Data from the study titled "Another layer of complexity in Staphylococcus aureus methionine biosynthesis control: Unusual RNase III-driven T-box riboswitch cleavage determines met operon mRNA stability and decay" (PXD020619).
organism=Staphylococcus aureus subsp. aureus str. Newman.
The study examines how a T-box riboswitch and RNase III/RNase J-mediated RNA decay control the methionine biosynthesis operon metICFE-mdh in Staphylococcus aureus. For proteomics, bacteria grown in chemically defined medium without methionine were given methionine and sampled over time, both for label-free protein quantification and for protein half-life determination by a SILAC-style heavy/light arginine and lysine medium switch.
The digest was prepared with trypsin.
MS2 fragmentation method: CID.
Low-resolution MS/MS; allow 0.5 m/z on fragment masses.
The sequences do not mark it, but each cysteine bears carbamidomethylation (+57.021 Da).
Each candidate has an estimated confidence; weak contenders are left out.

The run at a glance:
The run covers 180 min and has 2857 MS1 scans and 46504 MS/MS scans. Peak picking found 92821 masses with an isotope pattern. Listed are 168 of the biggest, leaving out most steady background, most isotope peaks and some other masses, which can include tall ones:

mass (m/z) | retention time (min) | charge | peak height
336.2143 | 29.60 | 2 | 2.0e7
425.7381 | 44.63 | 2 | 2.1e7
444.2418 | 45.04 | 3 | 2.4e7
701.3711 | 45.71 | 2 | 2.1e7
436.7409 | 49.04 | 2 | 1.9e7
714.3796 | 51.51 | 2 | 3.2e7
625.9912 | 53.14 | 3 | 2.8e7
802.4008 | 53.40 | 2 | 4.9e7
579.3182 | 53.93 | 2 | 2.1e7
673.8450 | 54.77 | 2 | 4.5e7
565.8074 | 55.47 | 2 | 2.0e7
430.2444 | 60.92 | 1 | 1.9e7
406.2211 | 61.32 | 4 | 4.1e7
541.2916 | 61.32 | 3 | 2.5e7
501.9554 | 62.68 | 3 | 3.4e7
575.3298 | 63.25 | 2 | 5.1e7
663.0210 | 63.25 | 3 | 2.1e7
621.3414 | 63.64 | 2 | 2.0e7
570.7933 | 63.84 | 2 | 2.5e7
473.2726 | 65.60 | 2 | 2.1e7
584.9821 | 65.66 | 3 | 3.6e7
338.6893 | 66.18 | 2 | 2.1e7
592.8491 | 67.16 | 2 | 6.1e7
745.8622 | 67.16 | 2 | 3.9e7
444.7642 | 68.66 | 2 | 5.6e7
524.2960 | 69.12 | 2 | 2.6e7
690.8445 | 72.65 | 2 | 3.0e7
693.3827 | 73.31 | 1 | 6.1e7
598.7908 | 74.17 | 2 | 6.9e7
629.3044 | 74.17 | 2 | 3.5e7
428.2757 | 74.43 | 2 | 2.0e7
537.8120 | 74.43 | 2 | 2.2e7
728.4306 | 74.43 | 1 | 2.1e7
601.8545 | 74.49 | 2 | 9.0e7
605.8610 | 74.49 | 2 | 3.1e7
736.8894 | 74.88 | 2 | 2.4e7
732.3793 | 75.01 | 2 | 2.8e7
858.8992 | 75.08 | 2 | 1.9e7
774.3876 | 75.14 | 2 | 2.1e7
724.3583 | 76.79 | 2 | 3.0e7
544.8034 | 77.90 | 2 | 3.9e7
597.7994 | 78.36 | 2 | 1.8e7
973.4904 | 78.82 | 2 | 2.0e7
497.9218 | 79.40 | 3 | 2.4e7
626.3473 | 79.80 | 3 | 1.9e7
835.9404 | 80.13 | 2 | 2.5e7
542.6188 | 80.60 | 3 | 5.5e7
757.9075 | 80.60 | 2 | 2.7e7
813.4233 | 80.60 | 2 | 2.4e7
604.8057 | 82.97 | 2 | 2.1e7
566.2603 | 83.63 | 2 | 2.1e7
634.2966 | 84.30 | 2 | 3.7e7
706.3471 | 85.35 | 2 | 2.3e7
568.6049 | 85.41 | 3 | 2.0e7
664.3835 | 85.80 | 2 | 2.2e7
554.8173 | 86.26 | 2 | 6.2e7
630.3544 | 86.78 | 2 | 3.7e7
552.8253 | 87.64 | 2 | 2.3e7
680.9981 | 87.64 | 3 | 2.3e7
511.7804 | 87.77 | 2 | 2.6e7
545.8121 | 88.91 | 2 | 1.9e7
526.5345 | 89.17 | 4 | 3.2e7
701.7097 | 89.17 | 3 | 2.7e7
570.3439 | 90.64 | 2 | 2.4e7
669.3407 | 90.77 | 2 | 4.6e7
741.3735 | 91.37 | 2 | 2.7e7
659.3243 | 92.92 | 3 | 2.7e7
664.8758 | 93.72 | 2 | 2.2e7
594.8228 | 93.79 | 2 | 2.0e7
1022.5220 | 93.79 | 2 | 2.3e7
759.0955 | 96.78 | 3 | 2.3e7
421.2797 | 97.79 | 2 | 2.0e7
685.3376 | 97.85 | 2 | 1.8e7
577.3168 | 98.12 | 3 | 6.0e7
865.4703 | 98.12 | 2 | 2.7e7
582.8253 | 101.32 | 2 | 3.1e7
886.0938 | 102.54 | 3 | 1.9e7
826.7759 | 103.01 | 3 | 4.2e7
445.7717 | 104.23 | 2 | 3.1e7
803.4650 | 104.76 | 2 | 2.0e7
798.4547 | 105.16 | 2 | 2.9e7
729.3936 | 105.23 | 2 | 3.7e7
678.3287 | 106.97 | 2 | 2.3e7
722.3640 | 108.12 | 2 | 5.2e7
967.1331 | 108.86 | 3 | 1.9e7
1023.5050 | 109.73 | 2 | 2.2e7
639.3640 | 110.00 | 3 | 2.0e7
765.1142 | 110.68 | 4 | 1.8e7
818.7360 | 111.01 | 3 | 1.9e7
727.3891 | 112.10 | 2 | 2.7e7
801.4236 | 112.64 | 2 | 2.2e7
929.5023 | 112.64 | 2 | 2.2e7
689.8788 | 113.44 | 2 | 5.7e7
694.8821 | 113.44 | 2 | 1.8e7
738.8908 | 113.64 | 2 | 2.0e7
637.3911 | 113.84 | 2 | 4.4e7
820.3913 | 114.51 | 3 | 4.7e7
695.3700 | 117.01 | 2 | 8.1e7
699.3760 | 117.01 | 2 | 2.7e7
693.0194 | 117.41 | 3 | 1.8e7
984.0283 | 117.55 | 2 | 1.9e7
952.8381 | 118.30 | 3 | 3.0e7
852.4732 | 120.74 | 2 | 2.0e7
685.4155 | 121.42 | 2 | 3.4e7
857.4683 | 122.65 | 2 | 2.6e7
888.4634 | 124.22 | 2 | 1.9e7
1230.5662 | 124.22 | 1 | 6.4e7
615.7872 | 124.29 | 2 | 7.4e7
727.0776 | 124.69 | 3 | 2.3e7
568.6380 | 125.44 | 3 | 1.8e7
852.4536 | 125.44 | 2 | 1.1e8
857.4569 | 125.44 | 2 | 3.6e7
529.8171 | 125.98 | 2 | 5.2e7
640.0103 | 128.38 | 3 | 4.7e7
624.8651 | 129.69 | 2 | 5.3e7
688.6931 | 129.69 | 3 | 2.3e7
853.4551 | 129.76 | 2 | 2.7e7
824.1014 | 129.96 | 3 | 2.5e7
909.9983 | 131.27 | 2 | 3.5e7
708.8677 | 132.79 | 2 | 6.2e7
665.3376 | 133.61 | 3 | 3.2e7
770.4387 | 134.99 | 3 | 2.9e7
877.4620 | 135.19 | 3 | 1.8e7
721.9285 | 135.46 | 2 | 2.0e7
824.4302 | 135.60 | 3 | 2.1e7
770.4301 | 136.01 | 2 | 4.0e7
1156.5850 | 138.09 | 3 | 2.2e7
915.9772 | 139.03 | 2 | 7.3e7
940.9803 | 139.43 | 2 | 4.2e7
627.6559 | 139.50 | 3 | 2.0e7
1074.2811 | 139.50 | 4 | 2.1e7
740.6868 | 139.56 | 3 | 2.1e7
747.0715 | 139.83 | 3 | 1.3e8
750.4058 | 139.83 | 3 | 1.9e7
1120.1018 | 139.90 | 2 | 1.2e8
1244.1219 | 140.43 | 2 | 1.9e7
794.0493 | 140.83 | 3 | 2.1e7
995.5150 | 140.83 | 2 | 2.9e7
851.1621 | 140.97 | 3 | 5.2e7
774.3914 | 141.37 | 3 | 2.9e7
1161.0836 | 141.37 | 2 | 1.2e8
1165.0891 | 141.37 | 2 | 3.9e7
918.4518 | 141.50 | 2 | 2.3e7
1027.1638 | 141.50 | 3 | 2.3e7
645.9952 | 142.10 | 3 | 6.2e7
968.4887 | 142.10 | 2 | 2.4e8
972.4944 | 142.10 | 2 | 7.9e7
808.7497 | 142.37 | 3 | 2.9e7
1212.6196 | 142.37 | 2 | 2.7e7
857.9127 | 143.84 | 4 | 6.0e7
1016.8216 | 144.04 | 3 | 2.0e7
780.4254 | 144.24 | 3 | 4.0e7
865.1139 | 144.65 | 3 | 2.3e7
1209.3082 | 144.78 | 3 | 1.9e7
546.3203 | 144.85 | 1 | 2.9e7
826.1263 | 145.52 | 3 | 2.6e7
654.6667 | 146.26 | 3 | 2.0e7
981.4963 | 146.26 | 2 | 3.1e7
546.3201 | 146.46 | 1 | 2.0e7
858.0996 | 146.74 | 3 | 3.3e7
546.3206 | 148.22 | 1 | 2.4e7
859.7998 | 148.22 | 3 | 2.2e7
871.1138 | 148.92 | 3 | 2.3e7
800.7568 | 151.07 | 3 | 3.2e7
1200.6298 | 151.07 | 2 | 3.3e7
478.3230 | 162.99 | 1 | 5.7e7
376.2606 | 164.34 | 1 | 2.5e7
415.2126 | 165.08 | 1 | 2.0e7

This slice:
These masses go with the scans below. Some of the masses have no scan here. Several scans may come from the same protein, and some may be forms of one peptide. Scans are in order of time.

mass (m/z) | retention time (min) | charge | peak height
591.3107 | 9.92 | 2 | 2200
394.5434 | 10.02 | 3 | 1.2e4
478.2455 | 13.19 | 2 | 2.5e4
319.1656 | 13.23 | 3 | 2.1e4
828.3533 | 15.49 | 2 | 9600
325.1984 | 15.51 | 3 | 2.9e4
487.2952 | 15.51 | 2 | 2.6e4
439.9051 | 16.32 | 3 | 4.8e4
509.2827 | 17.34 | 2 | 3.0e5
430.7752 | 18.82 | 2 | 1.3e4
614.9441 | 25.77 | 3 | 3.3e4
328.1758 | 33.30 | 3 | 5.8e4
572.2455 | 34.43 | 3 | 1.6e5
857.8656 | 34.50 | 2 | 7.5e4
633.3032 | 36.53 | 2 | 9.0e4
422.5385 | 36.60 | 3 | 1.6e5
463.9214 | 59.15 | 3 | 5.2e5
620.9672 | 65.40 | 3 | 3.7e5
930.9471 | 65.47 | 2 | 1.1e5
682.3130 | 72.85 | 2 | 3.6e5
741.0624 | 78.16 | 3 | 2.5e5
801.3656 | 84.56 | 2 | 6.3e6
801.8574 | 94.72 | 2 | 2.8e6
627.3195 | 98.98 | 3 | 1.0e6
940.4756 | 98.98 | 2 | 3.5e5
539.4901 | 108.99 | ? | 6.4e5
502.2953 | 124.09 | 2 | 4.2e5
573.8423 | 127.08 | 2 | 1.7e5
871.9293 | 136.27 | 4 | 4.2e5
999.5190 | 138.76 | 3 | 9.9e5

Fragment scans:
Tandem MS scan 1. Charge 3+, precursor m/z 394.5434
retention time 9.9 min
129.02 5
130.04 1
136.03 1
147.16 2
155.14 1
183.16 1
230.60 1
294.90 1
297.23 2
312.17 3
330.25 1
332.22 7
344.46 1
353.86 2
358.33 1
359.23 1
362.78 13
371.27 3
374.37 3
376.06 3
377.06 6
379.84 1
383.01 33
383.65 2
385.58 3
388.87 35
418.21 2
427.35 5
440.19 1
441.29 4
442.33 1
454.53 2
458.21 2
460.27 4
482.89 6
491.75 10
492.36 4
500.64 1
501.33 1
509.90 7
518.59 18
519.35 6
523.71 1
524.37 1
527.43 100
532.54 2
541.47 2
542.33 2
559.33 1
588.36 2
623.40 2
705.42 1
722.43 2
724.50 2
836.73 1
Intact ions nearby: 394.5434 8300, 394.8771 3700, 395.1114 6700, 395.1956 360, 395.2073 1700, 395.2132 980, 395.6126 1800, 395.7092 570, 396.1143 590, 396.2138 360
Best match: KAEETYKGQK (99%)
Source protein: Uncharacterized protein (NWMN_0364, A0A0H3K685)
Peak identities: 147.16: y1 | 332.22: y3 | 362.78: y6++ | 388.87: parent-H2O+++ | 418.21: y7-H2O++ | 427.35: y7++ | 441.29: b4-NH3 | 454.53: b8++ | 460.27: y4 | 482.89: y8-H2O++ | 491.75: y8++ | 518.59: b9++ or y9-H2O++ | 527.43: y9++

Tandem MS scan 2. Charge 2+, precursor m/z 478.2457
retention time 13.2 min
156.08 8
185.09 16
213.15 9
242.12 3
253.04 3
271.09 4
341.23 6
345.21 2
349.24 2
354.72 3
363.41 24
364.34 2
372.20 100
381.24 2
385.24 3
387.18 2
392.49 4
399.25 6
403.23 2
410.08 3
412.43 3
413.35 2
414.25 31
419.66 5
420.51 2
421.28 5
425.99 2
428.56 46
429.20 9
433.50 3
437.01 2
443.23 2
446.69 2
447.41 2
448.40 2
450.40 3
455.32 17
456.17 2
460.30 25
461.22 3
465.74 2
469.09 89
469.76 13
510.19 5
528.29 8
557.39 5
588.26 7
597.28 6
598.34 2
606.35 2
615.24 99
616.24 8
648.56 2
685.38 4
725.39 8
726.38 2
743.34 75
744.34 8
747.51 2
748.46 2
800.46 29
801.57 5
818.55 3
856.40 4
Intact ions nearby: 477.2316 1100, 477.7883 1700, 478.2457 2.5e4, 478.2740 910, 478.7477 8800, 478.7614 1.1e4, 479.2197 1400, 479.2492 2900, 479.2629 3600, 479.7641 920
Best match: VLKSEQDH (99%)
Source protein: Uncharacterized protein (NWMN_0364, A0A0H3K685)
Peak identities: 156.08: y1 | 185.09: a2 | 213.15: b2 | 253.04: y2-H2O | 271.09: y2 | 341.23: b3 | 363.41: y6-H2O++ | 372.20: y6++ | 381.24: y3-H2O | 399.25: y3 | 428.56: y7++ | 469.09: parent-H2O++ | 510.19: y4-H2O | 528.29: y4 | 557.39: b5 | 597.28: y5-H2O | 598.34: y5-H2O M+1 | 615.24: y5 | 616.24: y5 M+1 | 685.38: b6 | 725.39: y6-H2O | 743.34: y6 | 744.34: y6 M+1 | 800.46: b7 | 801.57: b7 M+1 | 856.40: y7

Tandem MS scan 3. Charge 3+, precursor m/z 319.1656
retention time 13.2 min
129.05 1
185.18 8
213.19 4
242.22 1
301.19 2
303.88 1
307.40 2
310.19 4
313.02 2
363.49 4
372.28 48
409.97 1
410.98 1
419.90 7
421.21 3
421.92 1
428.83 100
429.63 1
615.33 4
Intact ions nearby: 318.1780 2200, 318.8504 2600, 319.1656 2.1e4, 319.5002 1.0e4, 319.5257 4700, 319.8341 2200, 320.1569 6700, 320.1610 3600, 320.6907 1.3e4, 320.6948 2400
Same neutral mass as scan 2, in a different charge state and at about the same time. Recurring here: that scan's b2, y5, y6++ and y7++.
Best match: VLKSEQDH (90%)
Source protein: Uncharacterized protein (NWMN_0364, A0A0H3K685)
Peak identities: 185.18: a2 | 213.19: b2 | 372.28: y6++ | 419.90: y7-H2O++ | 428.83: y7++ | 615.33: y5

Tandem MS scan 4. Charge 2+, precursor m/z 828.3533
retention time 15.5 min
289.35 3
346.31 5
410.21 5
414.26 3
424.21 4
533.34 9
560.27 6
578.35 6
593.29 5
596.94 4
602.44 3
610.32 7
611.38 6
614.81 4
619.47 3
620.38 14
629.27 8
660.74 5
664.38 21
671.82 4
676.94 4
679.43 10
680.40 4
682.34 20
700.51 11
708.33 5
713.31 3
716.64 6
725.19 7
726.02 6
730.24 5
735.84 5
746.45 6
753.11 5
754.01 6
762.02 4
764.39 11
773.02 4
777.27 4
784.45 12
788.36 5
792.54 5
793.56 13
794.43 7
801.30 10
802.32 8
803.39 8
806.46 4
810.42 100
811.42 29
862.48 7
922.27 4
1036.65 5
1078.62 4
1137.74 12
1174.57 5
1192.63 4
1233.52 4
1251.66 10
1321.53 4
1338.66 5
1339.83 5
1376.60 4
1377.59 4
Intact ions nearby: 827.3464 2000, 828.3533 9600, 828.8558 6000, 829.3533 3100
Best match: STESNTNQDTNTTKD (99%)
Source protein: Uncharacterized protein (NWMN_0364, A0A0H3K685)
Peak identities: 346.31: y3-NH3 | 578.35: y5 | 602.44: b6-H2O | 620.38: b6 | 679.43: y6 | 680.40: y6 M+1 | 862.48: b8 | 1036.65: y9 | 1078.62: b10 | 1137.74: y10 | 1174.57: b11-H2O | 1192.63: b11 | 1251.66: y11 | 1338.66: y12 | 1339.83: y12 M+1 | 1376.60: b13-H2O | 1377.59: b13-NH3

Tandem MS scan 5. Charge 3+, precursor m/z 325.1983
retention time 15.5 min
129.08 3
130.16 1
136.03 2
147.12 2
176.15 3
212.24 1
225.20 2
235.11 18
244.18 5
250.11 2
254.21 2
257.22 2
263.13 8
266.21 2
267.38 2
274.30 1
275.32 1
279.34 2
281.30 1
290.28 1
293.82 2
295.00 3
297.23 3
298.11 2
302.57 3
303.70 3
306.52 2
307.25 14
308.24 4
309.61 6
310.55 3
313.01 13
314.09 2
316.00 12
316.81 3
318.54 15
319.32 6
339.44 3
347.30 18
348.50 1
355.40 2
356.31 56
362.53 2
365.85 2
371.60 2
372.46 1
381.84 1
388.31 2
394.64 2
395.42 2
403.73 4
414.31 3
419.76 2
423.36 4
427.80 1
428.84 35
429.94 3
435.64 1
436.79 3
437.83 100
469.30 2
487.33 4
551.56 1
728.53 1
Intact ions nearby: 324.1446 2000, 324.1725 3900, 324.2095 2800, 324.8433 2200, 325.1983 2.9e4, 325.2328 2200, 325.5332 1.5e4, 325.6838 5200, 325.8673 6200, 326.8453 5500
Best match: VYSHVLKK (99%)
Source protein: CTP synthase (pyrG, A6QIX1)
Peak identities: 136.03: Imm-Y | 235.11: a2 or b4-H2O++ | 263.13: b2 | 293.82: b5++ | 313.01: y5++ | 347.30: y6-H2O++ | 356.31: y6++ | 388.31: y3 | 414.31: b7++ | 428.84: y7-H2O++ | 437.83: y7++

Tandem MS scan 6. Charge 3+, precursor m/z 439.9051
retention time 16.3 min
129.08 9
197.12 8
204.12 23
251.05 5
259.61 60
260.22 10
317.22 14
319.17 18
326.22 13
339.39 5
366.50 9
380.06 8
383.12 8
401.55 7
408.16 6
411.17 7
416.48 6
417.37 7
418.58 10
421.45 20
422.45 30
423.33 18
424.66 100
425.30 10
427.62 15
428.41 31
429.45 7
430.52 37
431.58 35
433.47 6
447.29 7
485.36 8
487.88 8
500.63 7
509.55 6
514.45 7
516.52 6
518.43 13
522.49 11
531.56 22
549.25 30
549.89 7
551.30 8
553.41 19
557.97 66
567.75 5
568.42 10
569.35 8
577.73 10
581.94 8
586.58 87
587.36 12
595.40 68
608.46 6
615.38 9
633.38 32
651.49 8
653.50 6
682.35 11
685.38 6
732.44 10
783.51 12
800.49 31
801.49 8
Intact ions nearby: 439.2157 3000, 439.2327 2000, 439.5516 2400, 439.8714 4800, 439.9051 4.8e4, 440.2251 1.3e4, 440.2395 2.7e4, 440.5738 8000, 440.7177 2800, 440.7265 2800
Best match: KQEVTVDAKN[Deamidated]GK (99%)
Source protein: Uncharacterized protein (NWMN_0364, A0A0H3K685)
Peak identities: 129.08: y1-H2O or b2++ | 204.12: y2 | 317.22: y6++ | 319.17: y3 | 417.37: y8++ | 447.29: y4 | 485.36: b4 | 500.63: b9++ | 518.43: y5 | 522.49: y10-H2O++ | 531.56: y10++ | 557.97: b10++ | 568.42: b5-H2O | 586.58: b11++ | 595.40: y11++ | 633.38: y6 | 685.38: b6 | 732.44: y7 | 800.49: b7 | 801.49: b7 M+1

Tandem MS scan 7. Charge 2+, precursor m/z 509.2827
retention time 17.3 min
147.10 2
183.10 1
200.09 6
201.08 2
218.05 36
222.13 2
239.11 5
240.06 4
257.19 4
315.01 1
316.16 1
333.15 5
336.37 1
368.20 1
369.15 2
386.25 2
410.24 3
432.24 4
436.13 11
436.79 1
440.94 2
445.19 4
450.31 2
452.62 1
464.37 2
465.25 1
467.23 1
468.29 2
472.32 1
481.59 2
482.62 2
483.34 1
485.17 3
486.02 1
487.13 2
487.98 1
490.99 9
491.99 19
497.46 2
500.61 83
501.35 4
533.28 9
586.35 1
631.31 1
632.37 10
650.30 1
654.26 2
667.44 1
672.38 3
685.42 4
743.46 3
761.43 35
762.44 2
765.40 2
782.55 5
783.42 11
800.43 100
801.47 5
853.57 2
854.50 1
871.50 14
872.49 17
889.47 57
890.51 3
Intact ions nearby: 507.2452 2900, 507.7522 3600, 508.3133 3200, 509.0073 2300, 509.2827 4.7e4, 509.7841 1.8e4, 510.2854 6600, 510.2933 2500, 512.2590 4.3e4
Against scan 6, this peptide measures about 300.14 Da lighter. The peaks in common include scan 6's b4, b6 and b7. Shifted by that mass, divided by the ion's charge: that scan's y5 to 218.05 (y2 here), y6 to 333.15 (y3 here), y7 to 432.24 (y4 here), y11++ to 445.19 (y8++ here).
Best match: KQEVTVDAK (99%)
Source protein: Uncharacterized protein (NWMN_0364, A0A0H3K685)
Peak identities: 200.09: y2-H2O | 218.05: y2 | 239.11: b2-H2O | 257.19: b2 | 333.15: y3 | 386.25: b3 | 432.24: y4 | 436.13: b8++ or y8-H2O++ | 445.19: y8++ | 468.29: b4-NH3 | 485.17: b4 | 500.61: parent-H2O++ | 533.28: y5 | 632.37: y6 | 685.42: b6 | 743.46: y7-H2O | 761.43: y7 | 762.44: y7 M+1 | 782.55: b7-H2O | 783.42: b7-NH3 | 800.43: b7 | 801.47: b7 M+1 | 871.50: b8 | 872.49: y8-NH3 | 889.47: y8 | 890.51: y8 M+1

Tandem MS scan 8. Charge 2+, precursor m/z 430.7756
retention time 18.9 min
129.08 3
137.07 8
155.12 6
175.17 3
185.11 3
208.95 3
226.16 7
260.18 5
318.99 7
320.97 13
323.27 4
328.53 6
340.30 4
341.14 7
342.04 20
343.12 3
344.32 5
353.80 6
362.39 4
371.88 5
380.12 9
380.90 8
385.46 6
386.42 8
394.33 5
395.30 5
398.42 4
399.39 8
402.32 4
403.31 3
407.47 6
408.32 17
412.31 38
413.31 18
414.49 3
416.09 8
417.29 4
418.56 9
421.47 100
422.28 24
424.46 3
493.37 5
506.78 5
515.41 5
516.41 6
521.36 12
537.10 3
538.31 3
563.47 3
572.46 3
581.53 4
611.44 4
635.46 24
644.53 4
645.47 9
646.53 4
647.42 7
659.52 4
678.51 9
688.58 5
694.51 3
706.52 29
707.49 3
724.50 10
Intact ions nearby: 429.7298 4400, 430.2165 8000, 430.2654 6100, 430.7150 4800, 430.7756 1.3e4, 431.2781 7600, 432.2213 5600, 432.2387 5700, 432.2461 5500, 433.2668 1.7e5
Best match: R[Label:13C(6)15N(4)]LQLNAK[Label:13C(6)15N(2)] (99%)
Source protein: CTP synthase (pyrG, A6QIX1)
Peak identities: 137.07: y1-H2O | 155.12: y1 | 226.16: y2 | 340.30: y3 | 408.32: b3 | 421.47: parent-H2O++ | 521.36: b4 | 635.46: b5 | 678.51: a6 | 694.51: y6 | 706.52: b6 | 707.49: b6 M+1

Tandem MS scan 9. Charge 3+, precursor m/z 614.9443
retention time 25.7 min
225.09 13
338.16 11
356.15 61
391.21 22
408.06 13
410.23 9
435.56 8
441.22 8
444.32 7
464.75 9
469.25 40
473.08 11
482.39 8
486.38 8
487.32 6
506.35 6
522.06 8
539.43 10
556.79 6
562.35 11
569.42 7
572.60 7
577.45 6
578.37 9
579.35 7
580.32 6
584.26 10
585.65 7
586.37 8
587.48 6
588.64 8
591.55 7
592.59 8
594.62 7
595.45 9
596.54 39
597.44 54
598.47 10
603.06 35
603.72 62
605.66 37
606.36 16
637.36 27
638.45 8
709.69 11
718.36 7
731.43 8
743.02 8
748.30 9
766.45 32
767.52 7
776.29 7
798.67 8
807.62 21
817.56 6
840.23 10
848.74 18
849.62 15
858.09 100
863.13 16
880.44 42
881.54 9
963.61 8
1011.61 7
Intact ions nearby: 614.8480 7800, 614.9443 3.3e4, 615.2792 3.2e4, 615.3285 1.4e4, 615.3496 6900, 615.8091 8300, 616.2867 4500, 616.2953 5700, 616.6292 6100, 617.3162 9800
Best match: KTEKEDTMNENDNFK (99%)
Source protein: Uncharacterized protein (NWMN_0364, A0A0H3K685)
Peak identities: 391.21: y3-NH3 | 469.25: b4-H2O | 482.39: b8++ | 539.43: b9++ | 556.79: y9++ | 603.72: b10++ | 637.36: y5 | 638.45: y5 M+1 | 718.36: b12++ | 731.43: b6 | 743.02: y12++ | 748.30: y6-H2O | 766.45: y6 | 767.52: y6 M+1 | 807.62: y13++ | 858.09: y14++ | 880.44: y7 | 881.54: y7 M+1 | 963.61: b8 | 1011.61: y8

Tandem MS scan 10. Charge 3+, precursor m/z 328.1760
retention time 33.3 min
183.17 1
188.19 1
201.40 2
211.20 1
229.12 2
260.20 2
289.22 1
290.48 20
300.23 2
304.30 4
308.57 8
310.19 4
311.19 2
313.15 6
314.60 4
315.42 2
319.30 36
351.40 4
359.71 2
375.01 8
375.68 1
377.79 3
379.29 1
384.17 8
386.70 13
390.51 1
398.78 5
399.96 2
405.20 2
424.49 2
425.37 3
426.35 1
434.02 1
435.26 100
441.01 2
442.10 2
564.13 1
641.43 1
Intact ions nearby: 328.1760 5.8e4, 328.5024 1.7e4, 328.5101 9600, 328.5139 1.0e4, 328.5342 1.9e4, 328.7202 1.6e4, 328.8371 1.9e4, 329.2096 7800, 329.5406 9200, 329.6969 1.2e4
Best match: IPMSEHIR (95%)
Source protein: Putative tRNA (cytidine(34)-2'-O)-methyltransferase (NWMN_1747, A0A0H3K911)
Peak identities: 290.48: y7+++ | 386.70: y6++ | 425.37: y3 | 435.26: y7++

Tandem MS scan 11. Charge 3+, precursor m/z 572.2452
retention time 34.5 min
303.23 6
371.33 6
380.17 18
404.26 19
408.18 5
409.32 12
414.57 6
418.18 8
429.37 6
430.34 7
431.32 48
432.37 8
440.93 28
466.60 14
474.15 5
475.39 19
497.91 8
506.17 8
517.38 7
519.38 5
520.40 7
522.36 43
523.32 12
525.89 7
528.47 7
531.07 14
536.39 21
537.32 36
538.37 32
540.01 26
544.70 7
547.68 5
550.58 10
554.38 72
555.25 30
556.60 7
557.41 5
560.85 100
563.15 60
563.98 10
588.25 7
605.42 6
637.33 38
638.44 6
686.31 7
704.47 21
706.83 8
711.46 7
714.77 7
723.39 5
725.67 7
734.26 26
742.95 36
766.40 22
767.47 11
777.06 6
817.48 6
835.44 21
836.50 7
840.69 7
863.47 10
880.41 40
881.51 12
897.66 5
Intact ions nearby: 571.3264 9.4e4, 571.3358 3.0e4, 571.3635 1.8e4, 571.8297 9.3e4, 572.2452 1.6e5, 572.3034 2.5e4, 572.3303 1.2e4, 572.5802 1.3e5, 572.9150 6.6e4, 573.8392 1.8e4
Relative to scan 9, the neutral mass is about 128.10 Da lighter. Shared peaks include scan 9's y5, y6, y7 and y12++. Moved by the same mass, divided by the ion's charge: scan 9's b8 to 835.44 (b7 here), b8++ to 418.18 (b7++ here), b9++ to 475.39 (b8++ here), b10++ to 540.01 (b9++ here).
Best match: TEKEDTMNENDNFK (99%)
Source protein: Uncharacterized protein (NWMN_0364, A0A0H3K685)
Peak identities: 408.18: y3 | 409.32: b7-H2O++ | 418.18: b7++ | 440.93: y7++ | 475.39: b8++ | 523.32: y4 | 540.01: b9++ | 637.33: y5 | 638.44: y5 M+1 | 704.47: b6 | 711.46: b12++ | 742.95: y12++ | 766.40: y6 | 767.47: y6 M+1 | 835.44: b7 | 836.50: b7 M+1 | 880.41: y7 | 881.51: y7 M+1

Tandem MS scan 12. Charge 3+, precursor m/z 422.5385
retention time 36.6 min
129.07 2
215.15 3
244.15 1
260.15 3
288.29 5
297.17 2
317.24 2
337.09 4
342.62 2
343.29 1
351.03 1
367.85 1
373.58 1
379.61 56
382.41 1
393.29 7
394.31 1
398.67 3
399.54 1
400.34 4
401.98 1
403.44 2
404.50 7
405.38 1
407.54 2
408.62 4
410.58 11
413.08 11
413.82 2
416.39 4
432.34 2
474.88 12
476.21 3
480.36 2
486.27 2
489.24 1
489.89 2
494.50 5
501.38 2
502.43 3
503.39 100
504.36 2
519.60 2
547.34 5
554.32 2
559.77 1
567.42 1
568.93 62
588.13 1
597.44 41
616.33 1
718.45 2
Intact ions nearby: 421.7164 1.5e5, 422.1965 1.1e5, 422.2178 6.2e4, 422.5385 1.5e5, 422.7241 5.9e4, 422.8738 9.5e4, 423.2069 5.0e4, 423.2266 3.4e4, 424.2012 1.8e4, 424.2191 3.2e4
Best match: EGQKEFDGDIK (98%)
Source protein: Uncharacterized protein (NWMN_0364, A0A0H3K685)
Peak identities: 260.15: y2 | 379.61: y10+++ | 432.34: y4 | 476.21: y8++ | 503.39: b9++ | 547.34: y5 | 568.93: y10++

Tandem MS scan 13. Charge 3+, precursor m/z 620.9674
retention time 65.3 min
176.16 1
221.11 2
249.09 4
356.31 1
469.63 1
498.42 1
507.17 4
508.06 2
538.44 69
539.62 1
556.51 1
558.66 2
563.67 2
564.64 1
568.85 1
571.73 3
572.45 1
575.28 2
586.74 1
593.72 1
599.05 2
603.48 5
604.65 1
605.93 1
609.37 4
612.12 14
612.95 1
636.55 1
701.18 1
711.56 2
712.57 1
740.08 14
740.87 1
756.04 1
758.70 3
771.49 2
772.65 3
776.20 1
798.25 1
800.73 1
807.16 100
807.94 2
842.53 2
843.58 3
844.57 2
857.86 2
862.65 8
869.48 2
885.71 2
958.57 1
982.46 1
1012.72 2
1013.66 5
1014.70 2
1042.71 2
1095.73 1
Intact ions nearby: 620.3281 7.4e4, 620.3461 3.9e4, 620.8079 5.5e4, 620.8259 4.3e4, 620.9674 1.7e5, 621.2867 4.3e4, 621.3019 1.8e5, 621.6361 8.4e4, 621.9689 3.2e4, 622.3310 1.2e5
Best match: FTPDEVVAYQQHQGNK (99%)
Source protein: Uncharacterized protein (NWMN_0011, A0A0H3KD65)
Peak identities: 221.11: a2 | 249.09: b2 | 538.44: y14+++ | 711.56: y6 | 712.57: y6 M+1 | 758.70: y13++ | 772.65: b13++ | 807.16: y14++

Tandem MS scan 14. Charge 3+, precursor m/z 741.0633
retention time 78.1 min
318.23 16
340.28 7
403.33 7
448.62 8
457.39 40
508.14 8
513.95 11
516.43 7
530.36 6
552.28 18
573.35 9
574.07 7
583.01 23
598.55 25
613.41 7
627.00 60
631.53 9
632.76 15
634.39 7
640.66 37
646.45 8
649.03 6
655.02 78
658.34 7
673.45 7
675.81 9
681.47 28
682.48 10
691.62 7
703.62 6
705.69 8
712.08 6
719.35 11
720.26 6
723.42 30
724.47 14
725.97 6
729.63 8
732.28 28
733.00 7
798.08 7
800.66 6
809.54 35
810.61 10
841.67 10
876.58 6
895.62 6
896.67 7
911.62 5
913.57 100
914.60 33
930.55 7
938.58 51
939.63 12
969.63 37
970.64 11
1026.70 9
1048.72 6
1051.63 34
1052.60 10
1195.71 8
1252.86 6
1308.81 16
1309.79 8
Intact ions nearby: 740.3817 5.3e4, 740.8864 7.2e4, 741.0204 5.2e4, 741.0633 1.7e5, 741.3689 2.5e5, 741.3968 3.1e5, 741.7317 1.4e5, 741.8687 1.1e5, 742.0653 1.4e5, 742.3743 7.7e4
Best match: TNHIVLYQPEIPANTGNIAR (90%)
Source protein: Putative tRNA (cytidine(34)-2'-O)-methyltransferase (NWMN_1747, A0A0H3K911)
Peak identities: 457.39: y9++ | 513.95: y10++ | 530.36: y5 | 598.55: b10++ | 613.41: y6-H2O | 627.00: y12++ | 631.53: y6 | 655.02: b11++ | 703.62: b12++ | 841.67: b7 | 895.62: y9-H2O | 913.57: y9 | 914.60: y9 M+1 | 969.63: b8 | 970.64: b8 M+1 | 1026.70: y10 | 1048.72: b9-H2O | 1051.63: y19-H2O++ | 1195.71: b10 | 1252.86: y12 | 1308.81: b11 | 1309.79: b11 M+1

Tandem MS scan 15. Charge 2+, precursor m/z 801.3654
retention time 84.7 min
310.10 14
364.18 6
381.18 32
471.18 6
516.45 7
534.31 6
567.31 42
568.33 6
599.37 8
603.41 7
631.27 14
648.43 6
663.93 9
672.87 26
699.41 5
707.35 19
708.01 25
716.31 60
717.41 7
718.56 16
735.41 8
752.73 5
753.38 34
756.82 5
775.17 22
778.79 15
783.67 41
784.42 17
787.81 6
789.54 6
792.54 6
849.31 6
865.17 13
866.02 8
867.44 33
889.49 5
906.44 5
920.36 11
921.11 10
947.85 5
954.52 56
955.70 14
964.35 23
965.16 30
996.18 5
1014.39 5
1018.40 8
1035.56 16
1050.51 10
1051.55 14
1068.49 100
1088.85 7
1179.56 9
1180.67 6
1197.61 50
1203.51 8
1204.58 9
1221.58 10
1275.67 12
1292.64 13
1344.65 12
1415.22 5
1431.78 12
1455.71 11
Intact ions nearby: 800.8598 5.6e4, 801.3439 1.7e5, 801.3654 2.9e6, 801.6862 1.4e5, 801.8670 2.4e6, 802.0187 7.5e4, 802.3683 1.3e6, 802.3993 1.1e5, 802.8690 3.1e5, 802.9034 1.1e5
Best match: GISFENSNGEWAYK (99%)
Source protein: Uncharacterized protein (NWMN_0364, A0A0H3K685)
Peak identities: 310.10: y2 | 364.18: y3-NH3 | 381.18: y3 | 516.45: b5-H2O | 534.31: b5 | 567.31: y4 | 568.33: y4 M+1 | 599.37: y10++ | 631.27: b6-NH3 | 648.43: b6 | 663.93: y11-H2O++ | 672.87: y11++ | 707.35: a7 or y12-H2O++ | 716.31: y12++ | 753.38: y6 | 792.54: parent-H2O++ | 867.44: y7 | 889.49: b9-NH3 | 906.44: b9 | 954.52: y8 | 955.70: y8 M+1 | 1018.40: b10-NH3 | 1035.56: b10 | 1050.51: y9-H2O | 1051.55: y9-NH3 | 1068.49: y9 | 1179.56: y10-H2O | 1197.61: y10 | 1203.51: b11-H2O | 1204.58: b11-NH3 | 1221.58: b11 | 1275.67: b12-NH3 | 1292.64: b12 | 1344.65: y11 | 1431.78: y12 | 1455.71: b13

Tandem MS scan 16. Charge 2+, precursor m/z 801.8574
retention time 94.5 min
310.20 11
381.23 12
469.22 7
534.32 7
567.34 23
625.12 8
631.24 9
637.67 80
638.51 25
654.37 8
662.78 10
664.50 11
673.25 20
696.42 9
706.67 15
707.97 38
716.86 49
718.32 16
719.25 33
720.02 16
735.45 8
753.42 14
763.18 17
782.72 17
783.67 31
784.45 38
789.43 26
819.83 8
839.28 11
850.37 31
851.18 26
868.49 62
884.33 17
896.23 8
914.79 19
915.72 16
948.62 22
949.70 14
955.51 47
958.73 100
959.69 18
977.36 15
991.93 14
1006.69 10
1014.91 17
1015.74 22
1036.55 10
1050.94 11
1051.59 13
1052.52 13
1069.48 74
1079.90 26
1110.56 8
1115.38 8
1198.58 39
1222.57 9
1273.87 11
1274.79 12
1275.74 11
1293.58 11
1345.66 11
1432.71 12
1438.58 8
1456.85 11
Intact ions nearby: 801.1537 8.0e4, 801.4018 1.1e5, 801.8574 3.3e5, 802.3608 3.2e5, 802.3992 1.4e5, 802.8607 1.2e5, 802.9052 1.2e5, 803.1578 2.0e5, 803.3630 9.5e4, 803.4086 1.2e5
Relative to scan 15, the neutral mass is about 0.98 Da heavier. Recurring here: that scan's b5, y2, y3, y4, y6 and y11++.
Best match: GISFENSN[Deamidated]GEWAYK (99%)
Source protein: Uncharacterized protein (NWMN_0364, A0A0H3K685)
Peak identities: 310.20: y2 | 381.23: y3 | 469.22: y8-H2O++ | 534.32: b5 | 567.34: y4 | 631.24: b6-NH3 | 673.25: y11++ | 696.42: y5 | 707.97: y12-H2O++ | 716.86: y12++ | 718.32: b7-NH3 | 735.45: b7 or y6-H2O | 753.42: y6 | 850.37: b8 | 868.49: y7 | 955.51: y8 | 1036.55: b10 | 1052.52: y9-NH3 | 1069.48: y9 | 1198.58: y10 | 1222.57: b11 | 1293.58: b12 | 1345.66: y11 | 1432.71: y12 | 1438.58: b13-H2O

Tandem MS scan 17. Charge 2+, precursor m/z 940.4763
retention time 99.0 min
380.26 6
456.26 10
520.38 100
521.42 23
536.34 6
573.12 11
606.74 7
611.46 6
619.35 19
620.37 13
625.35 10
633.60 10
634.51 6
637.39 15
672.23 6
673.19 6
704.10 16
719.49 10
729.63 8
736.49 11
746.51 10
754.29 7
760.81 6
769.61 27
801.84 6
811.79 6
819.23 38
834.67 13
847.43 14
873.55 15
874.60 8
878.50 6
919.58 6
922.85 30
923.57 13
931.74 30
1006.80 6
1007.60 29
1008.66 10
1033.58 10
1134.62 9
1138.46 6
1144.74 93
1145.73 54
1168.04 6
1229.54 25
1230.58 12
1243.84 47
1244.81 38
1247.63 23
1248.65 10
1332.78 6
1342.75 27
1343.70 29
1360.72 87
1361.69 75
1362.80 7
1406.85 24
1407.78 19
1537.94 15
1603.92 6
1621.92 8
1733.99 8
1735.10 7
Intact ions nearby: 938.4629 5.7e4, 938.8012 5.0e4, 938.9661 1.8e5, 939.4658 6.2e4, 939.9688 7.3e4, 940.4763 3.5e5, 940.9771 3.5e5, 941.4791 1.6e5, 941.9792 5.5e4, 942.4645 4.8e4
Best match: ENVMYVHCTLLPYIK (99%)
Source protein: CTP synthase (pyrG, A6QIX1)
Peak identities: 456.26: b4-H2O | 520.38: y4 | 521.42: y4 M+1 | 573.12: y9++ | 619.35: b5-H2O | 633.60: y5 | 637.39: b5 | 704.10: y11++ | 719.49: b6-NH3 | 729.63: b12++ or y6-NH3 | 736.49: b6 | 746.51: y6 | 769.61: y12++ | 819.23: y13++ | 873.55: b7 | 874.60: b7 M+1 | 931.74: parent-H2O++ | 1007.60: y8 | 1008.66: y8 M+1 | 1033.58: b8 | 1134.62: b9 | 1144.74: y9 | 1145.73: y9 M+1 | 1229.54: b10-H2O | 1243.84: y10 | 1244.81: y10 M+1 | 1247.63: b10 | 1248.65: b10 M+1 | 1332.78: a11 | 1342.75: b11-H2O | 1343.70: b11-NH3 | 1360.72: b11 | 1361.69: b11 M+1 | 1406.85: y11 | 1407.78: y11 M+1 | 1537.94: y12 | 1603.92: b13-NH3 | 1733.99: b14 or y14-NH3

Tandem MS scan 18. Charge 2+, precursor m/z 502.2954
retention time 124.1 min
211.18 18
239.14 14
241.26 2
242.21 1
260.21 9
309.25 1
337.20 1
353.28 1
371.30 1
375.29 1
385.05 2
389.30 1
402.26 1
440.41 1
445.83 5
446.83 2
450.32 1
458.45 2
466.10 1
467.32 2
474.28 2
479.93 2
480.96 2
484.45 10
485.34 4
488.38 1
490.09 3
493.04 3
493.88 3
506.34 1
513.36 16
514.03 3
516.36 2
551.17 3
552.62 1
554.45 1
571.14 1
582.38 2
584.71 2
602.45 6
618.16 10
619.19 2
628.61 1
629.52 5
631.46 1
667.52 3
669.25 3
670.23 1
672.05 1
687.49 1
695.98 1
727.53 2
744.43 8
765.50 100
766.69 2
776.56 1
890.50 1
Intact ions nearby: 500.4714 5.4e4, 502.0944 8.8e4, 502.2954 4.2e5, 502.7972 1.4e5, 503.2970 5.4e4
Best match: no reliable match

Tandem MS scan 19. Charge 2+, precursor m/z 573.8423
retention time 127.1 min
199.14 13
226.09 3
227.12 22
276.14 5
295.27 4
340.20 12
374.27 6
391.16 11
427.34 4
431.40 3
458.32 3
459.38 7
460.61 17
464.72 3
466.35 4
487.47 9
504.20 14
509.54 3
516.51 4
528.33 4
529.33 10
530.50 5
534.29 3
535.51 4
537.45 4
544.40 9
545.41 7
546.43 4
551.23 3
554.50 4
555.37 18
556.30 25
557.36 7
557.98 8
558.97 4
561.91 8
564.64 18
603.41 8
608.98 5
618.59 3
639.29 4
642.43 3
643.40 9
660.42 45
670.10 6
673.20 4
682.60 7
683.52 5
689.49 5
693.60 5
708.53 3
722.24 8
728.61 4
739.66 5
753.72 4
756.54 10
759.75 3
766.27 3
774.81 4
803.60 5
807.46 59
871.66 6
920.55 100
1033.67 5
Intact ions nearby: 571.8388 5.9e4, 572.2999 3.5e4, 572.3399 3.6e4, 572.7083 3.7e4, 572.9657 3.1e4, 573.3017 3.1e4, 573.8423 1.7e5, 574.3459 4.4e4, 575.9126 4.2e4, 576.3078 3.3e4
Best match: LLLFGVLDEK (99%)
Source protein: Cytochrome D ubiquinol oxidase, subunit I (cydA, A0A0H3K7Z3)
Peak identities: 199.14: a2 | 227.12: b2 | 276.14: y2 | 340.20: b3 | 374.27: y3-NH3 | 391.16: y3 | 459.38: a4 | 487.47: b4 | 504.20: y4 | 544.40: b5 | 564.64: parent-H2O++ | 603.41: y5 | 642.43: y6-H2O | 643.40: b6 or y6-NH3 | 660.42: y6 | 756.54: b7 | 807.46: y7 | 871.66: b8 | 920.55: y8 | 1033.67: y9

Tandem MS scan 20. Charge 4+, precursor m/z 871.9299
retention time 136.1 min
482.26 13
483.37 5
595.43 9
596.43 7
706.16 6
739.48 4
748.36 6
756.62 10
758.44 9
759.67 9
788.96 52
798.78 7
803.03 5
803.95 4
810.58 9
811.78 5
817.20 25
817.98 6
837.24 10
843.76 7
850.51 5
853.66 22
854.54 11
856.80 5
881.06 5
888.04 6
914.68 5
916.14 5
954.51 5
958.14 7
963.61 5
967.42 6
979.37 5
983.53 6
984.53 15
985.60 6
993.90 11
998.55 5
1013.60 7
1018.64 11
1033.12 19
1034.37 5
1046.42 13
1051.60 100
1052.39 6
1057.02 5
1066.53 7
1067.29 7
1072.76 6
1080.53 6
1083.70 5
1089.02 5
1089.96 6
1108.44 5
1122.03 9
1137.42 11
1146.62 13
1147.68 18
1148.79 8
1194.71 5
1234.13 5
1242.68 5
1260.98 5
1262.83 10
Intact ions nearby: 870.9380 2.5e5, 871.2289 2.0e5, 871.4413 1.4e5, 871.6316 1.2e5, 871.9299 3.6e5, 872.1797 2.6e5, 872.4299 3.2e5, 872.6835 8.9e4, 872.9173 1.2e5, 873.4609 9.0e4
Best match: unassigned

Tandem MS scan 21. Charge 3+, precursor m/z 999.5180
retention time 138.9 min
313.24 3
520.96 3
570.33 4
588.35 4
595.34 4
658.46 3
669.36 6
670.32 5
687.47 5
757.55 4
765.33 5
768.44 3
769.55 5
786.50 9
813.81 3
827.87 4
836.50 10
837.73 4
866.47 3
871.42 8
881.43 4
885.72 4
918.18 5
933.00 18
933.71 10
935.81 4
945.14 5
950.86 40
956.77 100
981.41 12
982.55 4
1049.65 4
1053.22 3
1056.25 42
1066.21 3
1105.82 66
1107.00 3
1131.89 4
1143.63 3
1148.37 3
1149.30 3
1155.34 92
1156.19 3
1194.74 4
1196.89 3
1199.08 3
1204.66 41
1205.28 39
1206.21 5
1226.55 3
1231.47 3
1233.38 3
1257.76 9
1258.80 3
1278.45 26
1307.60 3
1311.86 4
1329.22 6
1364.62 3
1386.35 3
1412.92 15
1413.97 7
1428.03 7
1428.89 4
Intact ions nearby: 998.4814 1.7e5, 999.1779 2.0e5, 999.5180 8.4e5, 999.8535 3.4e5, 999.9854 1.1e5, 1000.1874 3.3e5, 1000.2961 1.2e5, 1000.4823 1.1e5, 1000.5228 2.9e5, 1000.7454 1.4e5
Best match: GAPNTFVVVDMPIGAVGISMTQDLNHALK via the M+1 peak (90%)
Source protein: 3-methyl-2-oxobutanoate hydroxymethyltransferase (panB, A6QK86)
Peak identities: 570.33: b6-H2O | 588.35: b6 | 669.36: b7-H2O | 687.47: b7 | 768.44: b8-H2O | 769.55: b8-NH3 | 786.50: b8 | 885.72: b9 | 933.00: y18++ | 950.86: y27-H2O+++ or b28+++ | 956.77: y27+++ | 1056.25: y20++ | 1105.82: y21++ | 1155.34: y22++ | 1204.66: y23++ | 1257.76: y11 | 1258.80: y11 M+1 | 1278.45: y24++ | 1428.03: y13 | 1428.89: y13 M+1

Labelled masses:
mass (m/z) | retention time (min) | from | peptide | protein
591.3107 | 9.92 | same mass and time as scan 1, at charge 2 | KAEETYKGQK | Uncharacterized protein (A0A0H3K685)
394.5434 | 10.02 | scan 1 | KAEETYKGQK | Uncharacterized protein (A0A0H3K685)
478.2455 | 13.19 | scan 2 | VLKSEQDH | Uncharacterized protein (A0A0H3K685)
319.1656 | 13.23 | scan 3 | VLKSEQDH | Uncharacterized protein (A0A0H3K685)
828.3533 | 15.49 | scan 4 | STESNTNQDTNTTKD | Uncharacterized protein (A0A0H3K685)
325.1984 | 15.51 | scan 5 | VYSHVLKK | pyrG
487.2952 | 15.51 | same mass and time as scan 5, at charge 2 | VYSHVLKK | pyrG
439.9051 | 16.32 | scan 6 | KQEVTVDAKN[Deamidated]GK | Uncharacterized protein (A0A0H3K685)
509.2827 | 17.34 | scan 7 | KQEVTVDAK | Uncharacterized protein (A0A0H3K685)
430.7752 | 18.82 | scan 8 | R[Label:13C(6)15N(4)]LQLNAK[Label:13C(6)15N(2)] | pyrG
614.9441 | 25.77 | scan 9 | KTEKEDTMNENDNFK | Uncharacterized protein (A0A0H3K685)
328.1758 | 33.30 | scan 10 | IPMSEHIR | Putative tRNA (cytidine(34)-2'-O)-methyltransferase (A0A0H3K911)
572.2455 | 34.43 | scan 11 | TEKEDTMNENDNFK | Uncharacterized protein (A0A0H3K685)
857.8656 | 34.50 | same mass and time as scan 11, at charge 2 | TEKEDTMNENDNFK | Uncharacterized protein (A0A0H3K685)
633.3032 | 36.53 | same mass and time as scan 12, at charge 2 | EGQKEFDGDIK | Uncharacterized protein (A0A0H3K685)
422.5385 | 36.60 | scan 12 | EGQKEFDGDIK | Uncharacterized protein (A0A0H3K685)
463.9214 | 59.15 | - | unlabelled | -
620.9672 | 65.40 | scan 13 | FTPDEVVAYQQHQGNK | Uncharacterized protein (A0A0H3KD65)
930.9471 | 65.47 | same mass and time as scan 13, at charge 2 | FTPDEVVAYQQHQGNK | Uncharacterized protein (A0A0H3KD65)
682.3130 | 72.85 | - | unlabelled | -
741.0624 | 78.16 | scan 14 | TNHIVLYQPEIPANTGNIAR | Putative tRNA (cytidine(34)-2'-O)-methyltransferase (A0A0H3K911)
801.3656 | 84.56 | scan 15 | GISFENSNGEWAYK | Uncharacterized protein (A0A0H3K685)
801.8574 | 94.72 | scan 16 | GISFENSN[Deamidated]GEWAYK | Uncharacterized protein (A0A0H3K685)
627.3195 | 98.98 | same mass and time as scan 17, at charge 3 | ENVMYVHCTLLPYIK | pyrG
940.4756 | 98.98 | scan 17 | ENVMYVHCTLLPYIK | pyrG
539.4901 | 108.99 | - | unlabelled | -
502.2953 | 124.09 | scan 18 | unlabelled | -
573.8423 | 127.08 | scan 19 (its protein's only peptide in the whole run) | LLLFGVLDEK | cydA (rests on one peptide)
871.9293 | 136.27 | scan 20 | unlabelled | -
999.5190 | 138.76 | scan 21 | GAPNTFVVVDMPIGAVGISMTQDLNHALK via the M+1 peak | panB

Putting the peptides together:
- Scans 1, 2, 3, 4, 6, 7, 9, 11, 12, 15 and 16: 9 peptides of Uncharacterized protein (NWMN_0364, A0A0H3K685). These scans cover residues 30-44, 61-70, 73-86, 111-125, 138-148 and 171-190 of its 190 residues.
- Scans 5, 8 and 17: 3 peptides of CTP synthase (pyrG, A6QIX1). These scans cover residues 94-101, 168-182 and 264-270 of its 536 residues.
- Scans 10 and 14: 2 peptides of Putative tRNA (cytidine(34)-2'-O)-methyltransferase (NWMN_1747, A0A0H3K911). These scans cover residues 2-21 and 124-131 of its 156 residues.